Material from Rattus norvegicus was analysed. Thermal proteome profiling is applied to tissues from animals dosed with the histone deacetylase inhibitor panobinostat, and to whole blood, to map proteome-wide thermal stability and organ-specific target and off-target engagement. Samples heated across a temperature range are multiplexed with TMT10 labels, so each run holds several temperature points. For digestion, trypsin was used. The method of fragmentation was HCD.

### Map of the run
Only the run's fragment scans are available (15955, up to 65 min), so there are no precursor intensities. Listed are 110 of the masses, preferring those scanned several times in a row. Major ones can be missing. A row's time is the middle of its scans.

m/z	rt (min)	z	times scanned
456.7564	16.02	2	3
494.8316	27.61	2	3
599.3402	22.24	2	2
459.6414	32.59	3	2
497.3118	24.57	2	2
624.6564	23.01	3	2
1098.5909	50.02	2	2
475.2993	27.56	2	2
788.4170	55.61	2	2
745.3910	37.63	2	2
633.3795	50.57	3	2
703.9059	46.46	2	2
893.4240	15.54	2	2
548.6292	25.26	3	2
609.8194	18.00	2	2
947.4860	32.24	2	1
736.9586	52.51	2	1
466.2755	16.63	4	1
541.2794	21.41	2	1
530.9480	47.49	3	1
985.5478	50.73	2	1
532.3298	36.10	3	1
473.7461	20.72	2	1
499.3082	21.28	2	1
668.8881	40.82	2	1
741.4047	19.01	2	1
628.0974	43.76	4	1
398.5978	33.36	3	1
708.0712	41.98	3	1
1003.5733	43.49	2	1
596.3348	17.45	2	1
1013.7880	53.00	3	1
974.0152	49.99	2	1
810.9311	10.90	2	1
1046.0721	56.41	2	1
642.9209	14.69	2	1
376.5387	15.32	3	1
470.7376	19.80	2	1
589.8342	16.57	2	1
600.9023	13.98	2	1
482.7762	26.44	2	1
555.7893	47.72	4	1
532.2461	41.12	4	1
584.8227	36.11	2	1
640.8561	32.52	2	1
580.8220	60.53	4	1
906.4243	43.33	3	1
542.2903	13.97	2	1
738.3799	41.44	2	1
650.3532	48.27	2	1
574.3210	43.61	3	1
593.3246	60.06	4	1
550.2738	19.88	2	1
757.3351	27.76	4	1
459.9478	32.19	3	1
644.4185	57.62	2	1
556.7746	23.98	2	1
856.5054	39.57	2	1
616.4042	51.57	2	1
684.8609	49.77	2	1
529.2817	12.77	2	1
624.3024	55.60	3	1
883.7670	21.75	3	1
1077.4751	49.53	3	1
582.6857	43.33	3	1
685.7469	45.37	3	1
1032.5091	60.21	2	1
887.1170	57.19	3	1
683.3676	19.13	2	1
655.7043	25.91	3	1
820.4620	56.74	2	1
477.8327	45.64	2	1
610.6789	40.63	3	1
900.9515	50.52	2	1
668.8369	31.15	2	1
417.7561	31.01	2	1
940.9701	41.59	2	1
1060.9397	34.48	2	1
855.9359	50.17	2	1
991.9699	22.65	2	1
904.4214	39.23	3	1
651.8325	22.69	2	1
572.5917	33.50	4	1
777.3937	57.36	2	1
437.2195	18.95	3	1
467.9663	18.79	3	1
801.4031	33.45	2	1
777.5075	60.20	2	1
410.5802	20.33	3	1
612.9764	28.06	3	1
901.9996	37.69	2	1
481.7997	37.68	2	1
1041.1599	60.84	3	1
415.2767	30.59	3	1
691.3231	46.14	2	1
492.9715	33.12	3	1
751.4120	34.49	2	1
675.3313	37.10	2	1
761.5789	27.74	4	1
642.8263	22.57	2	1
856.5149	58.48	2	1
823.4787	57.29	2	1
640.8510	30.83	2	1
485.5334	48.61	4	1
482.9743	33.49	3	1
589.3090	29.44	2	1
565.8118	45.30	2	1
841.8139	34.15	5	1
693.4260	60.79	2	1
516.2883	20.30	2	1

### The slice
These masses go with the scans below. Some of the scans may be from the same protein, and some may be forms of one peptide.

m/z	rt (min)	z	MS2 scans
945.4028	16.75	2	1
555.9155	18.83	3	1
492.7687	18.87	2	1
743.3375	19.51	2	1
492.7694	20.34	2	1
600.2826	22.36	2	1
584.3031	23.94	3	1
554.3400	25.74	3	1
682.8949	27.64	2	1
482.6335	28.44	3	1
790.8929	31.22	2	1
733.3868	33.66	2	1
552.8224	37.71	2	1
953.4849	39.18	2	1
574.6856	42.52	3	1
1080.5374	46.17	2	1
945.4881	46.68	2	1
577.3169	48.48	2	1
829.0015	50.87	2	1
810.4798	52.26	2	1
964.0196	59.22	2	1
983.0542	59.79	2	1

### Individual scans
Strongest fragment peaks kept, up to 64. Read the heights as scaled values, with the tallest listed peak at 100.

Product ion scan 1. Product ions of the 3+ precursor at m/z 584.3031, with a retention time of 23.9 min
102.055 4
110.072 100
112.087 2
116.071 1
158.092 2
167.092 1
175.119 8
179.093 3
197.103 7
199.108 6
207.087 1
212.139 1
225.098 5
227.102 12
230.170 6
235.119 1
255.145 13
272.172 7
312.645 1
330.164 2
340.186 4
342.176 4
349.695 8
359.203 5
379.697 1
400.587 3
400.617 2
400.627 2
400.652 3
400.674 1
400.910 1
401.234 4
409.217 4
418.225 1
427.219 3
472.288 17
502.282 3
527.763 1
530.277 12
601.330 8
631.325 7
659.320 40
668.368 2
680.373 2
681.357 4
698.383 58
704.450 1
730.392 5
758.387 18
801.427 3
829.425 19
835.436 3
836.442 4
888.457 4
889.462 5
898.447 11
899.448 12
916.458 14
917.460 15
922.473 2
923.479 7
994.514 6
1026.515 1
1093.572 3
Ranked matches:
#1 (tmt)-GNEEVASHPELSPR (0.99)
Source protein: LAS1-like, ribosome biogenesis factor (Las1l, A0A096MJM8)
Peak assignments: 110.072: immonium H; 698.383: y6; 659.320: b4; 829.425: b6; 758.387: b5; 472.288: y4; 917.460: b7 iso1; 916.458: b7; 255.145: y2-17; 899.448: b7-18 iso1; 530.277: b3; 227.102: int. PE; 898.447: b7-18; 349.695: y6^2; 601.330: y5; 175.119: y1; 631.325: a4; 197.103: int. SH-28; 272.172: y2; 199.108: int. PE-28; 230.170: whole tag; 730.392: a5; 225.098: int. SH; 889.462: a7 iso1; 359.203: y3; 401.234: b2; 102.055: immonium E; 888.457: a7; 342.176: y3-17; 681.357: y6-17; 340.186: int. PEL; 409.217: y7-18^2; 502.282: a3; 427.219: int. PELS; 835.436: y7; 801.427: a6; 680.373: y6-18; 112.087: immonium R-17; 330.164: int. ELS; 158.092: y1-17; 922.473: y8; 235.119: int. HP; 207.087: int. SH-18; 418.225: y7^2

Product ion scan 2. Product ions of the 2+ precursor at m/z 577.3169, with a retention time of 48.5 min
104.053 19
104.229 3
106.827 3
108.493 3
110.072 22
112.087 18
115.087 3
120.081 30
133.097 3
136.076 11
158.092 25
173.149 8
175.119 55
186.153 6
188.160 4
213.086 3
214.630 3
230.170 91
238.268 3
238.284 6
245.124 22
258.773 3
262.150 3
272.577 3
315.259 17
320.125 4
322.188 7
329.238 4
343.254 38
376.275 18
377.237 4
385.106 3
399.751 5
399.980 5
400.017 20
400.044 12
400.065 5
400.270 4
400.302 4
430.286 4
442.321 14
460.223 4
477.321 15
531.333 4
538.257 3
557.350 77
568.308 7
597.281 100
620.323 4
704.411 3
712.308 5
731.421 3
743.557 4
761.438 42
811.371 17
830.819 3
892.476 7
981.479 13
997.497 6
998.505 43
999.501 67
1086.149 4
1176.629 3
Ranked matches:
#1 (tmt)-IVDFGMSR (0.99)
Source protein: Serine/threonine-protein kinase 17B (Stk17b, Q91XS8)
Peak assignments: 597.281: y5; 230.170: whole tag; 557.350: b3; 175.119: y1; 761.438: b5; 343.254: b1; 120.081: immonium F; 158.092: y1-17; 245.124: y2-17; 104.053: immonium M; 112.087: immonium R-17; 811.371: y7; 315.259: a1; 442.321: b2; 892.476: b6; 568.308: p-18^2; 712.308: y6; 320.125: int. DFG; 262.150: y2; 704.411: b4

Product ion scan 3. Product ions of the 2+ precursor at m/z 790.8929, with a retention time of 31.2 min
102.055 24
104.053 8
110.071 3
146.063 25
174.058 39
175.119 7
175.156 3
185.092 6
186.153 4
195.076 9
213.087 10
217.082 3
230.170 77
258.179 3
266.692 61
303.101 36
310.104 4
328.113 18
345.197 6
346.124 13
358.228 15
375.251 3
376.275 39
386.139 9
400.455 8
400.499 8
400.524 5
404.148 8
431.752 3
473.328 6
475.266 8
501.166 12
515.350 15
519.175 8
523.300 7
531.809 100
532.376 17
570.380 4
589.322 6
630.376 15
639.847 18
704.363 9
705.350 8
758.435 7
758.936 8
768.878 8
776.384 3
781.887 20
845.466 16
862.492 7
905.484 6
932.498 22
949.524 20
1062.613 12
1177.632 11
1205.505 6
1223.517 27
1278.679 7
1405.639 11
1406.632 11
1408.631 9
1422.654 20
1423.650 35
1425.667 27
Ranked matches:
#1 (ac)-METDLSSQDRK(tmt) (0.99)
Source protein: Autophagy-related protein 13 (Atg13, A0A8I5Y5V4)
Peak assignments: 531.809: y7^2; 230.170: whole tag; 376.275: y1; 174.058: b1; 303.101: b2; 146.063: a1; 102.055: immonium E; 932.498: y6-17; 949.524: y6; 781.887: p-18^2; 639.847: y9^2; 328.113: int. ETD-18; 532.376: y2; 845.466: y5-17; 630.376: y3-17; 515.350: y2-17; 346.124: int. ETD; 501.166: b4-18; 1062.613: y7; 1177.632: y8; 704.363: y10^2; 386.139: b3-18; 519.175: b4; 475.266: y6^2; 404.148: b3; 104.053: immonium M; 862.492: y5; 1278.679: y9; 758.435: y4-17; 523.300: y7-17^2; 1205.505: b10; 589.322: y8^2; 431.752: y5^2; 217.082: int. TD

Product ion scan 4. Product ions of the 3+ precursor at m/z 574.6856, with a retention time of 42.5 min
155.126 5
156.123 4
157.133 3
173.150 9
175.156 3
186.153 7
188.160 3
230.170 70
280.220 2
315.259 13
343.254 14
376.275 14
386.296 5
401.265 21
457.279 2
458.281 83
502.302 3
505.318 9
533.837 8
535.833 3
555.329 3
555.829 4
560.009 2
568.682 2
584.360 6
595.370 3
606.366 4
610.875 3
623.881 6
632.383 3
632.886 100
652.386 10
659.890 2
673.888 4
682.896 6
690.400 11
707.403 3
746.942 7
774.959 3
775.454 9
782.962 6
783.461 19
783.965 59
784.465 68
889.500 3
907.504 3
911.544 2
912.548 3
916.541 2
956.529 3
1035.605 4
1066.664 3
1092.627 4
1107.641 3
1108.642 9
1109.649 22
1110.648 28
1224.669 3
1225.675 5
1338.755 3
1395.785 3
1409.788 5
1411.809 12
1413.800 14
Ranked matches:
#1 (tmt)-LDPTGK(tmt)FEK(tmt) (0.99)
Source protein: 2,4-dienoyl-CoA reductase [(3E)-enoyl-CoA-producing], mitochondrial (Decr1, Q64591)
Peak assignments: 632.886: y7^2; 458.281: b2; 230.170: whole tag; 376.275: y1; 343.254: b1; 315.259: a1; 690.400: y8^2; 652.386: y3; 505.318: y2; 533.837: y5^2; 623.881: y7-18^2; 584.360: y6^2; 673.888: b8^2; 889.500: int. PTGK(tmt)FE; 555.329: b3; 535.833: b6^2; 1066.664: y5; 568.682: p-18^3

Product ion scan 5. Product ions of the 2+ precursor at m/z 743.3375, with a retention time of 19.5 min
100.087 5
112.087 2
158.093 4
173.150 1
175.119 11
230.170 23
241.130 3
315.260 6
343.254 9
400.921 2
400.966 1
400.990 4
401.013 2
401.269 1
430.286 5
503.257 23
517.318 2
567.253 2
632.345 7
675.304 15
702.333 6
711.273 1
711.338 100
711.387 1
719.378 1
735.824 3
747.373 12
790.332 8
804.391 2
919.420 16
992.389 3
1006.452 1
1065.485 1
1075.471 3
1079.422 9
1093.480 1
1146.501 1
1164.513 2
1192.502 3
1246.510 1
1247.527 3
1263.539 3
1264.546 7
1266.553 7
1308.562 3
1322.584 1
Ranked matches:
#1 (tmt)-LSSDDGDSSAM(ox)R (0.99)
Source protein: Nipped-B protein (Nipbl, A0A0G2K0J4)
Peak assignments: 711.338: p-64^2; 503.257: y5-64; 230.170: whole tag; 919.420: b7; 675.304: y7-64; 747.373: b5; 175.119: y1; 1079.422: y11-64; 343.254: b1; 790.332: y8-64; 632.345: b4; 315.260: a1; 430.286: b2; 158.093: y1-17; 1075.471: b9-18; 992.389: y10-64; 567.253: y5; 517.318: b3; 804.391: b6; 1164.513: b10; 112.087: immonium R-17; 1093.480: b9; 1006.452: b8; 1065.485: a9; 1146.501: b10-18; 719.378: a5

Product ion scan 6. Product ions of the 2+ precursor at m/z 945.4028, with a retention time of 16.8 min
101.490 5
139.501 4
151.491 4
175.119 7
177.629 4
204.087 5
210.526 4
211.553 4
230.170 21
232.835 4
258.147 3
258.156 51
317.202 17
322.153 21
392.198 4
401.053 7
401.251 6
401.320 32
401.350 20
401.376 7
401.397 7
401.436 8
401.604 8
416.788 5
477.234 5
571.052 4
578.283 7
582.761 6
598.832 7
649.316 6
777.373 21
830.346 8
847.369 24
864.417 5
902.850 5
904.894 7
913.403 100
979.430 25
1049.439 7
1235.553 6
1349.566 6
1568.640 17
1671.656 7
Ranked matches:
#1 (tmt)-SC(cam)TAQSDQGAMSDM(ox)R (0.99)
Source protein: Reversion-inducing-cysteine-rich protein with kazal motifs (Reck, A0A8I5ZRL0)
Peak assignments: 913.403: p-64^2; 258.156: y2-64; 979.430: b7; 847.369: b6-17; 322.153: y2; 230.170: whole tag; 777.373: b5; 1568.640: b13; 317.202: b1; 175.119: y1; 1049.439: y10-64; 578.283: b3; 1349.566: b11-17; 1235.553: b10; 649.316: b4; 864.417: b6; 477.234: b2

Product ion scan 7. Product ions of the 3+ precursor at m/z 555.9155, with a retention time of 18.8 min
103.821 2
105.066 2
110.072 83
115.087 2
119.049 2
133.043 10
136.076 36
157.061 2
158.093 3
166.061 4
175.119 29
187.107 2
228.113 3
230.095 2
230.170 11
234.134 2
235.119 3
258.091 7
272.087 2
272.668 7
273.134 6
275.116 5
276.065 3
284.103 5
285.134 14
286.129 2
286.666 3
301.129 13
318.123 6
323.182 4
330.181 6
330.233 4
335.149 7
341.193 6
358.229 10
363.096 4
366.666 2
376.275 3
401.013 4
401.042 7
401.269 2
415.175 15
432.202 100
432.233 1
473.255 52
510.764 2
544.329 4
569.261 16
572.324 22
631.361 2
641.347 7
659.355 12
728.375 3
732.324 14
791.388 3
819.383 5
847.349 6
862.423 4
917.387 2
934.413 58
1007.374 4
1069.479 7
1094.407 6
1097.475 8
Ranked matches:
#1 (tmt)-QDVSC(cam)DYHPC(cam)R (0.99)
Source protein: Leucine rich repeat neuronal 4 (Lrrn4, F1LTX4)
Peak assignments: 432.202: y3; 110.072: immonium H; 934.413: b6; 473.255: b2; 136.076: immonium Y; 175.119: y1; 572.324: b3; 569.261: y4; 415.175: y3-17; 285.134: y4^2; 732.324: y5; 301.129: int. YH; 659.355: b4; 230.170: whole tag; 133.043: immonium C(cam); 358.229: b1; 1097.475: b7; 335.149: y2; 1069.479: a7; 258.091: int. PC(cam); 641.347: b4-18; 318.123: y2-17; 847.349: y6; 273.134: int. YH-28; 1094.407: y8; 819.383: b5; 330.233: a1; 1007.374: y7; 544.329: a3; 363.096: int. SC(cam)D; 791.388: a5; 235.119: int. HP; 158.093: y1-17; 276.065: int. C(cam)D; 230.095: int. PC(cam)-28; 366.666: y5^2; 917.387: b6-17; 631.361: a4; 187.107: int. VS

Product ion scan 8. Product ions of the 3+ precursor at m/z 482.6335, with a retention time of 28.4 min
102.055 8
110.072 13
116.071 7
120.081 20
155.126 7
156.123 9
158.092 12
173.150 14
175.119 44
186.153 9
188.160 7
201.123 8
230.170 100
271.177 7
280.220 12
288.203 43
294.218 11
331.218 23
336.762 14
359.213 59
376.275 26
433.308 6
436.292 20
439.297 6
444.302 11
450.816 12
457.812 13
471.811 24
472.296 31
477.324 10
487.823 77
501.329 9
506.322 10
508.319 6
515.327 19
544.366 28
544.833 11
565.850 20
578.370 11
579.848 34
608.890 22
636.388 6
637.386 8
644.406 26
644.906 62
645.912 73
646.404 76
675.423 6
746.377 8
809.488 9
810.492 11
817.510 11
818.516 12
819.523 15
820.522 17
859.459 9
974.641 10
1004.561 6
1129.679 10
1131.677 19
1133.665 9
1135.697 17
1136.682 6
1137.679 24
Ranked matches:
#1 (tmt)-K(tmt)IGNASELR (0.99)
Source protein: Serine/threonine-protein kinase 17B (Stk17b, Q91XS8)
Peak assignments: 230.170: whole tag; 175.119: y1; 288.203: y2; 579.848: b7^2; 471.811: b5^2; 436.292: b4^2; 515.327: b6^2; 158.092: y1-17; 294.218: b1^2; 506.322: b6-18^2; 859.459: y8; 102.055: immonium E; 746.377: y7; 271.177: y2-17; 636.388: b8^2

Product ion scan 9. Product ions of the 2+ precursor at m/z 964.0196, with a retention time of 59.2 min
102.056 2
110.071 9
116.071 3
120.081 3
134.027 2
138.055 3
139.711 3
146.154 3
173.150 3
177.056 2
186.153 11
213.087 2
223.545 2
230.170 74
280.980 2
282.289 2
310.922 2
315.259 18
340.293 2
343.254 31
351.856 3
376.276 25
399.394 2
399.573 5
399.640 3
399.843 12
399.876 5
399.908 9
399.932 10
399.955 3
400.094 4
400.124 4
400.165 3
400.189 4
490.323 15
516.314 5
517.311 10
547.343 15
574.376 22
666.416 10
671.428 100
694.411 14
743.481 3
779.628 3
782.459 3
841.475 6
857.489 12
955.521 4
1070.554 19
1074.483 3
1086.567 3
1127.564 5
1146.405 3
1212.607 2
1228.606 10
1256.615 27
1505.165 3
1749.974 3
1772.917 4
Ranked matches:
#1 (tmt)-IFGFFNDGEPPTK(tmt) (0.99)
Source protein: Protein FAM118B (Fam118b, Q4QQT2)
Peak assignments: 671.428: y4; 230.170: whole tag; 343.254: b1; 1256.615: b9; 376.276: y1; 574.376: y3; 1070.554: b7; 315.259: a1; 490.323: b2; 547.343: b3; 694.411: b4; 857.489: y6; 666.416: a4; 841.475: b5; 1127.564: b8; 955.521: b6; 1086.567: y8; 120.081: immonium F; 782.459: y5-18; 102.056: immonium E

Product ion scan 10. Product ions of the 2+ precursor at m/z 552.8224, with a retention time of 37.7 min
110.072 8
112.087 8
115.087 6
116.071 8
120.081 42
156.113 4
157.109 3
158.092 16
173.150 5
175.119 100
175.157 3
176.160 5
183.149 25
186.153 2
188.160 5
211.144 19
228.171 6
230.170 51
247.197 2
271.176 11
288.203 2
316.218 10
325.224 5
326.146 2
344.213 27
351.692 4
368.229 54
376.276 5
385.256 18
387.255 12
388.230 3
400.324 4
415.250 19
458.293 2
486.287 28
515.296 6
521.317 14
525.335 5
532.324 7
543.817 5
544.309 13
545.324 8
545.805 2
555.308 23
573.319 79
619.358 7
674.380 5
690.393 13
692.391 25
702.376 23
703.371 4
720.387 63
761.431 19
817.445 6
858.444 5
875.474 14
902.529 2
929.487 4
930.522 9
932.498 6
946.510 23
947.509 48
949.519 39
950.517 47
Ranked matches:
#1 (tmt)-NAASFPLR (0.99)
Source protein: Nipped-B protein (Nipbl, A0A0G2K0J4)
Peak assignments: 175.119: y1; 573.319: b4; 720.387: b5; 368.229: y3-17; 230.170: whole tag; 120.081: immonium F; 486.287: b3; 344.213: b1; 183.149: int. PL-28; 692.391: a5; 702.376: b5-18; 555.308: b4-18; 415.250: b2; 761.431: y7; 211.144: int. PL; 385.256: y3; 158.092: y1-17; 690.393: y6; 544.309: p-17^2; 387.255: a2; 271.176: y2-17; 316.218: a1; 930.522: b7; 112.087: immonium R-17; 545.324: a4; 619.358: y5; 532.324: y4; 817.445: b6; 515.296: y4-17; 543.817: p-18^2; 157.109: y1-18; 458.293: a3; 288.203: y2; 902.529: a7

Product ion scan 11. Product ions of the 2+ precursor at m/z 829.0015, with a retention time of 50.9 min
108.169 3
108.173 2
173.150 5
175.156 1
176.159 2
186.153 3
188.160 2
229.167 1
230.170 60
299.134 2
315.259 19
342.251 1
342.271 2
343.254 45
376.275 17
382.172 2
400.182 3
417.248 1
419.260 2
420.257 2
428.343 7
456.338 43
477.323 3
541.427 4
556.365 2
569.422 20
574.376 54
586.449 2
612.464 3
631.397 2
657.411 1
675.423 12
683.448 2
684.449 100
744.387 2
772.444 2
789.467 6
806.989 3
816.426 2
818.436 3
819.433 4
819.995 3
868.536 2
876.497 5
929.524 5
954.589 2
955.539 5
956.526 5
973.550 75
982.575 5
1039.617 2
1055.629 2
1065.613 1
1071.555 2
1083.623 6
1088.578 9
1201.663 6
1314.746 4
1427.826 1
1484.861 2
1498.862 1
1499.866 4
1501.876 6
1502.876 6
Ranked matches:
#1 (tmt)-LLLDPSNTPTK(tmt) (0.99)
Source protein: Ragulator complex protein LAMTOR1 (Lamtor1, Q6P791)
Peak assignments: 684.449: b4; 973.550: y7; 230.170: whole tag; 574.376: y3; 343.254: b1; 456.338: b2; 569.422: b3; 315.259: a1; 376.275: y1; 675.423: y4; 1088.578: y8; 428.343: a2; 1201.663: y9; 789.467: y5; 1083.623: b8; 955.539: y7-18; 982.575: b7; 876.497: y6; 956.526: y7-17; 1314.746: y10; 541.427: a3; 477.323: y2; 819.995: p-18^2; 400.182: int. PSNT; 299.134: int. PSN; 556.365: y3-18; 868.536: b6; 772.444: y5-17; 1055.629: a8; 1071.555: y8-17; 1065.613: b8-18; 657.411: y4-18

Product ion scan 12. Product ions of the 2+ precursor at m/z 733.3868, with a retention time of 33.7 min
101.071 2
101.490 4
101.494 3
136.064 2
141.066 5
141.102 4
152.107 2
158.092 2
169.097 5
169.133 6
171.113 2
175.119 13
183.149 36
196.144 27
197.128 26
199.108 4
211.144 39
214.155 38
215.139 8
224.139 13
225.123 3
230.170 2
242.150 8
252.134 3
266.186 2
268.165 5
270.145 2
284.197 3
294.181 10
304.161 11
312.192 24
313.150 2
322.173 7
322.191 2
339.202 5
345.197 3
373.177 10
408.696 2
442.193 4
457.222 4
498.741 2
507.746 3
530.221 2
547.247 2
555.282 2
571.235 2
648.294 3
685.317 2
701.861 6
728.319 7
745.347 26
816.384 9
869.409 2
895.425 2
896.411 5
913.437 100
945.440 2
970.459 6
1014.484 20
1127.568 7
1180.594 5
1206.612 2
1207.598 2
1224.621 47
Ranked matches:
#1 QLPLTPAPTNEER (0.99)
Source protein: Actin nucleation-promoting factor WAS (Was, M0RBE8)
Peak assignments: 913.437: y8; 1224.621: y11; 211.144: int. LP; 214.155: a2; 183.149: int. LP-28; 197.128: int. LT-18; 745.347: y6; 312.192: int. PLT; 1014.484: y9; 175.119: y1; 224.139: b2-18; 304.161: y2; 294.181: int. PLT-18; 373.177: y6^2; 816.384: y7; 215.139: int. LT; 242.150: b2; 322.173: b3-17; 1127.568: y10; 728.319: y6-17; 339.202: b3; 896.411: y8-17; 169.097: int. PA; 141.102: int. PA-28; 457.222: y8^2; 442.193: int. PTNE; 199.108: int. TP; 252.134: int. TPA-18; 507.746: y9^2; 648.294: y5; 225.123: b2-17; 270.145: int. TPA; 530.221: y4-17; 498.741: y9-18^2; 1207.598: y11-17; 571.235: int. PTNEE; 171.113: int. TP-28; 1206.612: y11-18; 547.247: y4; 895.425: y8-18; 158.092: y1-17; 555.282: y10-18^2; 101.071: a1; 313.150: int. PTN; 408.696: y7^2

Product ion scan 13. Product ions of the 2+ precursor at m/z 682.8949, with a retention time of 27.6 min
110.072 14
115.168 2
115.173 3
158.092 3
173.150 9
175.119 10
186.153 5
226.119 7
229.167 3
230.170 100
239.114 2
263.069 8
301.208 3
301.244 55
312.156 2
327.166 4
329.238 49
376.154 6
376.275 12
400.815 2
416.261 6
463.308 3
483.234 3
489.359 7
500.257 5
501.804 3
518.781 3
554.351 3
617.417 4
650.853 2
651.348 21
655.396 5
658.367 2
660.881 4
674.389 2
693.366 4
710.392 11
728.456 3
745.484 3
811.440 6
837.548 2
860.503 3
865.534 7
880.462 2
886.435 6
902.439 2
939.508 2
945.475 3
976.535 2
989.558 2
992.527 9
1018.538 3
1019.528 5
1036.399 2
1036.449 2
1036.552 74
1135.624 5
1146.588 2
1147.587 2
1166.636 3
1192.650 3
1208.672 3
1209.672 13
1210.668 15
Ranked matches:
#1 (tmt)-VPQTPLHTSR (0.99)
Source protein: non-specific serine/threonine protein kinase (Mapkapk2, Q80ZF4)
Peak assignments: 230.170: whole tag; 1036.552: y9; 301.244: a1; 329.238: b1; 110.072: immonium H; 710.392: y6; 175.119: y1; 226.119: int. PQ; 865.534: b6; 811.440: y7; 1019.528: y9-17; 655.396: b4; 500.257: y4; 327.166: int. PQT; 693.366: y6-17; 518.781: y9^2; 554.351: b3; 1018.538: y9-18; 483.234: y4-17; 158.092: y1-17; 501.804: b7^2; 674.389: p-17^2; 939.508: y8; 239.114: int. HT

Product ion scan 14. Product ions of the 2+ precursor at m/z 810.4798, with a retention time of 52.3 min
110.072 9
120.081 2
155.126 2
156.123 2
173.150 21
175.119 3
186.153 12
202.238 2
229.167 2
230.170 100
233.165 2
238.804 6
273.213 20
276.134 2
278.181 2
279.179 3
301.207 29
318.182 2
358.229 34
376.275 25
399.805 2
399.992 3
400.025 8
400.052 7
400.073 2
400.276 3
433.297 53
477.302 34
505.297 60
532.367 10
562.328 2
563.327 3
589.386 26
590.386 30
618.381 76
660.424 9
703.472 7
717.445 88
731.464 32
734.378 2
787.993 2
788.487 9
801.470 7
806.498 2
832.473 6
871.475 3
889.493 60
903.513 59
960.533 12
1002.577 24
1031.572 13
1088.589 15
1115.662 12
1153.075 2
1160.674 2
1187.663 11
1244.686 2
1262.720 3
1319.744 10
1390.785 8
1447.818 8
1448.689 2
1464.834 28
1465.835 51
Ranked matches:
#1 (tmt)-AGFLIGDGAGVGK(tmt) (0.99)
Source protein: Protein strawberry notch homolog 1 (Sbno1, Q5BJL5)
Peak assignments: 230.170: whole tag; 717.445: y6; 618.381: b4; 889.493: y8; 505.297: b3; 903.513: b7; 433.297: y2; 358.229: b2; 477.302: a3; 731.464: b5; 590.386: a4; 301.207: b1; 589.386: y4; 376.275: y1; 1002.577: y9; 273.213: a1; 1088.589: b10; 1031.572: b9; 1115.662: y10; 960.533: b8; 1187.663: b11; 532.367: y3; 1319.744: y12; 788.487: b6; 660.424: y5; 801.470: p-18^2; 703.472: a5; 832.473: y7; 1262.720: y11; 871.475: y8-18; 318.182: int. GFL; 120.081: immonium F; 1244.686: b12

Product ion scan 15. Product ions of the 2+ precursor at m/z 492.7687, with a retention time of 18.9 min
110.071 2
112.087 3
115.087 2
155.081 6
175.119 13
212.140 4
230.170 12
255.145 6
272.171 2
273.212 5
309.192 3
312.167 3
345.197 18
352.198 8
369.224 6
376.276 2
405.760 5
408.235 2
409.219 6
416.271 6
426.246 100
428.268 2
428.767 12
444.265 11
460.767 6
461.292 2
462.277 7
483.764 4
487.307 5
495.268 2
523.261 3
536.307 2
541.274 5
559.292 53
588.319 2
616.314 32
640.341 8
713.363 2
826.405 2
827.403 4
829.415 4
Ranked matches:
#1 (tmt)-DVN(deam)GPPR (0.99)
Source protein: Na(+)/H(+) exchange regulatory cofactor NHE-RF2 (Nherf2, Q920G2)
Peak assignments: 426.246: y4; 559.292: b3; 616.314: b4; 345.197: b1; 175.119: y1; 230.170: whole tag; 444.265: b2; 640.341: y6; 352.198: y3-17; 409.219: y4-17; 155.081: int. GP; 369.224: y3; 416.271: a2; 255.145: y2-17; 541.274: y5; 483.764: p-18^2; 112.087: immonium R-17; 588.319: a4; 408.235: y4-18; 272.171: y2; 713.363: b5

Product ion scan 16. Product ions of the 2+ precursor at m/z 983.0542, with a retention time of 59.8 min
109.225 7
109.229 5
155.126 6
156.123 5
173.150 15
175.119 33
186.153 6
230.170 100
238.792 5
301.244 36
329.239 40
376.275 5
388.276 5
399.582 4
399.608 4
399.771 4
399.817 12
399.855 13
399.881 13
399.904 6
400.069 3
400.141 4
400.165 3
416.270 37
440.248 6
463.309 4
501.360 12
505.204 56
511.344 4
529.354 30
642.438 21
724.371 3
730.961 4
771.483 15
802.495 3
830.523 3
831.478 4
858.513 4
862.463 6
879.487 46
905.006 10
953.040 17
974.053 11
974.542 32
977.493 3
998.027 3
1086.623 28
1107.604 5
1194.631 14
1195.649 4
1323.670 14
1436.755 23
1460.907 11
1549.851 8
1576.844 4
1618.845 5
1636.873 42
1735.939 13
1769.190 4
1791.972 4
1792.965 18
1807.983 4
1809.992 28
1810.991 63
Ranked matches:
#1 (tmt)-VSILESLDK(tmt)W(diox)ER (0.90)
Source protein: cAMP-dependent protein kinase type I-alpha regulatory subunit (Prkar1a, P09456)
Peak assignments: 230.170: whole tag; 505.204: y3-17; 879.487: y4; 1636.873: y11; 329.239: b1; 416.270: b2; 301.244: a1; 175.119: y1; 974.542: p-17^2; 529.354: b3; 1086.623: b8; 1436.755: y9; 642.438: b4; 771.483: b5; 1194.631: y7; 1323.670: y8; 501.360: a3; 974.053: p-18^2; 1549.851: y10; 862.463: y4-17; 388.276: a2; 1107.604: y6; 858.513: b6; 511.344: b3-18; 831.478: b10^2; 830.523: a6; 977.493: y5-17

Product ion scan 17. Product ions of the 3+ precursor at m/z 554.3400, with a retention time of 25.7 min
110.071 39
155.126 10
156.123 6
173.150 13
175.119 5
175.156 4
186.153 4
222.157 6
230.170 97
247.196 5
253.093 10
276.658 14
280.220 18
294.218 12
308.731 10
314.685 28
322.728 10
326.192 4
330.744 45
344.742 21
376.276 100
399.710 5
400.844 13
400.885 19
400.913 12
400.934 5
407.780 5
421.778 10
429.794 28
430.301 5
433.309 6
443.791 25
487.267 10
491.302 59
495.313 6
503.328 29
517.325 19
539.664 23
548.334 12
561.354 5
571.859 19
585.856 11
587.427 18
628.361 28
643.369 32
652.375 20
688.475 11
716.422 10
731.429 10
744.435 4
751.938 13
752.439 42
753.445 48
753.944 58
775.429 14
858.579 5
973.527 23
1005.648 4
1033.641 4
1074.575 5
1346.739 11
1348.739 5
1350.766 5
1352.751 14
Ranked matches:
#1 (tmt)-K(tmt)TPTFHDK(tmt) (0.99)
Source protein: Cytochrome c oxidase subunit 7B, mitochondrial (Cox7b, P80431)
Peak assignments: 376.276: y1; 230.170: whole tag; 491.302: y2; 110.071: immonium H; 643.369: b7^2; 314.685: y3^2; 628.361: y3; 443.791: b4^2; 973.527: y6; 344.742: b2^2; 517.325: b5^2; 587.427: b1; 775.429: y4; 294.218: b1^2; 548.334: p-18^3; 688.475: b2; 585.856: b6^2; 253.093: int. HD; 487.267: y6^2; 1074.575: y7; 1005.648: a5; 1033.641: b5

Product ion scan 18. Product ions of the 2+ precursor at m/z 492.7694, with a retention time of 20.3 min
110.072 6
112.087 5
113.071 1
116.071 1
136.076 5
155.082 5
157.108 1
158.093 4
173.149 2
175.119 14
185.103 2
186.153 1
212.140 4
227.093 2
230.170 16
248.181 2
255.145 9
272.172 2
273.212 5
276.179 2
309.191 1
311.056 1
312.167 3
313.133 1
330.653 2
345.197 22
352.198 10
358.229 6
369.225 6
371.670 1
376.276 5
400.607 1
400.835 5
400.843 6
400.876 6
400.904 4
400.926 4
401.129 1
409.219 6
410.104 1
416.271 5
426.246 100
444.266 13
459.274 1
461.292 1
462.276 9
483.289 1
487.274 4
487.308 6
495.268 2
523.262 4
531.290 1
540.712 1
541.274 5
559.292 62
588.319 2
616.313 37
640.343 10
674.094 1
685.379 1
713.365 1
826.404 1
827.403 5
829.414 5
Same precursor as scan 15. Recurring here: scan 15's b4, b5, y1, y2, y3, y4, y5 and y6.
Ranked matches:
#1 (tmt)-DVN(deam)GPPR (0.99)
Source protein: Na(+)/H(+) exchange regulatory cofactor NHE-RF2 (Nherf2, Q920G2)
Peak assignments: 426.246: y4; 559.292: b3; 616.313: b4; 345.197: b1; 230.170: whole tag; 175.119: y1; 444.266: b2; 352.198: y3-17; 640.343: y6; 255.145: y2-17; 369.225: y3; 409.219: y4-17; 541.274: y5; 112.087: immonium R-17; 155.082: int. GP; 416.271: a2; 158.093: y1-17; 272.172: y2; 588.319: a4; 157.108: y1-18; 713.365: b5

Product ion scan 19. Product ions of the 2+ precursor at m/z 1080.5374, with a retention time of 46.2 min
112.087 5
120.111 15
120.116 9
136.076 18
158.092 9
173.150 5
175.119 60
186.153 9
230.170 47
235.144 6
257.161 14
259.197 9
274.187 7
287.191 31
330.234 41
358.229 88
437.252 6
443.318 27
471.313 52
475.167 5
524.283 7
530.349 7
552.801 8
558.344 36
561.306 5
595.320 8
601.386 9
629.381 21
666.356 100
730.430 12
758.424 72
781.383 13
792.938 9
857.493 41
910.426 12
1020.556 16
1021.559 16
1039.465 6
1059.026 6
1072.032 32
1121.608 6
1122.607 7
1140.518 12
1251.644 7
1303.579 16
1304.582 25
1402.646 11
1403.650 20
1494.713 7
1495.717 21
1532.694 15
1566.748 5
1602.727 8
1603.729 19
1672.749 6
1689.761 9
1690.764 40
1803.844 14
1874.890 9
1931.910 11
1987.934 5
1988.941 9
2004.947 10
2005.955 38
Ranked matches:
#1 (tmt)-GAISAEVYTEEDAASYVR (0.99)
Source protein: cAMP-dependent protein kinase type I-alpha regulatory subunit (Prkar1a, P09456)
Peak assignments: 666.356: y6; 358.229: b2; 758.424: b6; 175.119: y1; 471.313: b3; 230.170: whole tag; 330.234: a2; 857.493: b7; 558.344: b4; 1072.032: p-17^2; 287.191: b1; 443.318: a3; 629.381: b5; 136.076: immonium Y; 1021.559: b8 iso1; 1303.579: y11; 1020.556: b8; 257.161: y2-17; 781.383: y7; 1140.518: y10; 910.426: y8; 730.430: a6; 1402.646: y12; 259.197: a1; 601.386: a5; 158.092: y1-17; 1689.761: y15; 1602.727: y14; 595.320: y5; 1122.607: b9 iso1; 1494.713: b12; 524.283: y4; 530.349: a4; 274.187: y2; 1121.608: b9; 1039.465: y9; 437.252: y3; 475.167: int. TEED; 112.087: immonium R-17

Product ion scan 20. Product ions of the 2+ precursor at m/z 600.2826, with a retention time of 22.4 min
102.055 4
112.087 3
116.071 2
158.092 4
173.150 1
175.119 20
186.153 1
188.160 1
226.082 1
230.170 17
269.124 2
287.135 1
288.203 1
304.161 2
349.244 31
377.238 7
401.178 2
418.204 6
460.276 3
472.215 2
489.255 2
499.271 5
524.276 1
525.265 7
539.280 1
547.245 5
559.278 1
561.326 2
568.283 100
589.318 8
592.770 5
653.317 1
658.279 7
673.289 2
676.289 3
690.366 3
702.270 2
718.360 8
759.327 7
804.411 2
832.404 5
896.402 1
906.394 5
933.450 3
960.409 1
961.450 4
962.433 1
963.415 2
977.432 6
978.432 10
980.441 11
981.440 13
Ranked matches:
#1 (tmt)-FM(ox)EENER (0.99)
Source protein: B-cell receptor-associated protein (Bcap29, Q5XIU4)
Peak assignments: 568.283: p-64^2; 349.244: a1; 175.119: y1; 230.170: whole tag; 589.318: b3-64; 718.360: b4-64; 658.279: y5-18; 377.238: b1; 759.327: y6-64; 418.204: y3; 832.404: b5-64; 547.245: y4; 961.450: b6-64; 158.092: y1-17; 102.055: immonium E; 112.087: immonium R-17; 460.276: b2-64; 676.289: y5; 401.178: y3-17; 304.161: y2; 524.276: b2; 287.135: y2-17; 653.317: b3; 896.402: b5

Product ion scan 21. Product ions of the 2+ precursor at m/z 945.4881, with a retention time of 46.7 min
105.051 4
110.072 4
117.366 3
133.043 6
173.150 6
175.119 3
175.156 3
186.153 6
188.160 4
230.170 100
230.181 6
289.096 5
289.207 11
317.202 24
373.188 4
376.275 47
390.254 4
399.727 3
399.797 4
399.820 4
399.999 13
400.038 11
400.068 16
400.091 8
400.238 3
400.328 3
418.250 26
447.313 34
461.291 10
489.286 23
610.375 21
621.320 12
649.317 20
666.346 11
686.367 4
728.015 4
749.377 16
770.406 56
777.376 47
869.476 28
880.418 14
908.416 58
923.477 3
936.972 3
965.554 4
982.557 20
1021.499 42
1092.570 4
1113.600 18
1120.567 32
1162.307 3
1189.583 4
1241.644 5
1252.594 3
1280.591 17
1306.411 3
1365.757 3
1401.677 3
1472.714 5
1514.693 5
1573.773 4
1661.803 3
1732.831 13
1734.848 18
Ranked matches:
#1 (tmt)-STAC(cam)QMLVC(cam)YAK(tmt) (0.99)
Source protein: Importin 5 (Ipo5, A0ABK0LAL4)
Peak assignments: 230.170: whole tag; 908.416: b6; 770.406: y4; 376.275: y1; 777.376: b5; 1021.499: b7; 447.313: y2; 1120.567: b8; 869.476: y5; 418.250: b2; 317.202: b1; 489.286: b3; 610.375: y3; 982.557: y6; 649.317: b4; 1113.600: y7; 1280.591: b9; 749.377: a5; 880.418: a6; 621.320: a4; 289.207: a1; 461.291: a3; 133.043: immonium C(cam); 289.096: int. C(cam)Q; 1472.714: y10; 1514.693: b11; 373.188: int. QML; 1573.773: y11; 390.254: a2; 1092.570: a8; 1401.677: y9; 936.972: p-17^2; 400.238: b2-18

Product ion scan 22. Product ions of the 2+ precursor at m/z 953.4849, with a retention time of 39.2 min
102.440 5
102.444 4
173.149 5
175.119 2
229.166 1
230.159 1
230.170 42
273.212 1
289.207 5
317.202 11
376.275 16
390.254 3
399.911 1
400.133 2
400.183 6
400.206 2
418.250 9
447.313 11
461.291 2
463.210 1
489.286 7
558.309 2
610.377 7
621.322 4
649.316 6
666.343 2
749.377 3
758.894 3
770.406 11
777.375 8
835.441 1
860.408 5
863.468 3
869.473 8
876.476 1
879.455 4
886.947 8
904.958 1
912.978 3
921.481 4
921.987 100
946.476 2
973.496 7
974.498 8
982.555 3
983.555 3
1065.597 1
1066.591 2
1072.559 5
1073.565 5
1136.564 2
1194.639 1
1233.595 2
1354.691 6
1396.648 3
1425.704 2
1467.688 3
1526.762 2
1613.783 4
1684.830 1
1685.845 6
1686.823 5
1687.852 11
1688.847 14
Against scan 21, this peptide measures about 15.99 Da heavier. Shared peaks include scan 21's b4, b5, y1, y2, y3, y4, y5 and y6. Shifted by that mass: scan 21's b8 to 1136.564.
Ranked matches:
#1 (tmt)-STAC(cam)QM(ox)LVC(cam)YAK(tmt) (0.99)
Source protein: Importin 5 (Ipo5, A0ABK0LAL4)
Peak assignments: 230.170: whole tag; 376.275: y1; 317.202: b1; 447.313: y2; 770.406: y4; 418.250: b2; 777.375: b5; 869.473: y5; 974.498: b7-64 iso1; 610.377: y3; 973.496: b7-64; 489.286: b3; 649.316: b4; 860.408: b6-64; 289.207: a1; 1073.565: b8-64 iso1; 1072.559: b8-64; 921.481: p-64^2; 621.322: a4; 983.555: y6 iso1; 749.377: a5; 390.254: a2; 982.555: y6; 461.291: a3; 1136.564: b8; 1065.597: y7-64

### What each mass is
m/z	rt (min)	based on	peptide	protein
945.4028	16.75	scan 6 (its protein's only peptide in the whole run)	(tmt)-SC(cam)TAQSDQGAMSDM(ox)R	Reck (rests on one peptide)
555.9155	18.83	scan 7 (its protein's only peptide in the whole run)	(tmt)-QDVSC(cam)DYHPC(cam)R	Lrrn4 (rests on one peptide)
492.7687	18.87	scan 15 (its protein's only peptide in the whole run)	(tmt)-DVN(deam)GPPR	Nherf2 (rests on one peptide)
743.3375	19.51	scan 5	(tmt)-LSSDDGDSSAM(ox)R	Nipbl
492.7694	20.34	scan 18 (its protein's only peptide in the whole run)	(tmt)-DVN(deam)GPPR	Nherf2 (rests on one peptide)
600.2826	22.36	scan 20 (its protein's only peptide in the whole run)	(tmt)-FM(ox)EENER	Bcap29 (rests on one peptide)
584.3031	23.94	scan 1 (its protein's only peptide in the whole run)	(tmt)-GNEEVASHPELSPR	Las1l (rests on one peptide)
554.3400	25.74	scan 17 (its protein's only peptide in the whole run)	(tmt)-K(tmt)TPTFHDK(tmt)	Cox7b (rests on one peptide)
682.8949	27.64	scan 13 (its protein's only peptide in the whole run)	(tmt)-VPQTPLHTSR	Mapkapk2 (rests on one peptide)
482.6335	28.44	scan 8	(tmt)-K(tmt)IGNASELR	Stk17b
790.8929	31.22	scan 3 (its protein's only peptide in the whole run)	(ac)-METDLSSQDRK(tmt)	Atg13 (rests on one peptide)
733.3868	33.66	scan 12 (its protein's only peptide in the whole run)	QLPLTPAPTNEER	Was (rests on one peptide)
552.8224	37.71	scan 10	(tmt)-NAASFPLR	Nipbl
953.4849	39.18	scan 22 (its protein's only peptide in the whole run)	(tmt)-STAC(cam)QM(ox)LVC(cam)YAK(tmt)	Ipo5 (rests on one peptide)
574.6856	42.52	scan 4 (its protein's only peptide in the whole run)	(tmt)-LDPTGK(tmt)FEK(tmt)	Decr1 (rests on one peptide)
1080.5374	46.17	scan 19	(tmt)-GAISAEVYTEEDAASYVR	Prkar1a
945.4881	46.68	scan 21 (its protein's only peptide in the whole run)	(tmt)-STAC(cam)QMLVC(cam)YAK(tmt)	Ipo5 (rests on one peptide)
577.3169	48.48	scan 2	(tmt)-IVDFGMSR	Stk17b
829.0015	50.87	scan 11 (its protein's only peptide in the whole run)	(tmt)-LLLDPSNTPTK(tmt)	Lamtor1 (rests on one peptide)
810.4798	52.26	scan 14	(tmt)-AGFLIGDGAGVGK(tmt)	Sbno1
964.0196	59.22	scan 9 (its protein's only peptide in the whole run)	(tmt)-IFGFFNDGEPPTK(tmt)	Fam118b (rests on one peptide)
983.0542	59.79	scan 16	(tmt)-VSILESLDK(tmt)W(diox)ER	Prkar1a

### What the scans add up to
- Scans 2 and 8: 2 peptides of Serine/threonine-protein kinase 17B (Stk17b, Q91XS8). These scans cover residues 177-193 of its 371 residues.
- Scans 5 and 10: 2 peptides of Nipped-B protein (Nipbl, A0A0G2K0J4). These scans cover residues 254-273 of its 2798 residues.
- Scans 16 and 19: 2 peptides of cAMP-dependent protein kinase type I-alpha regulatory subunit (Prkar1a, P09456). These scans cover residues 98-115 and 253-264 of its 381 residues.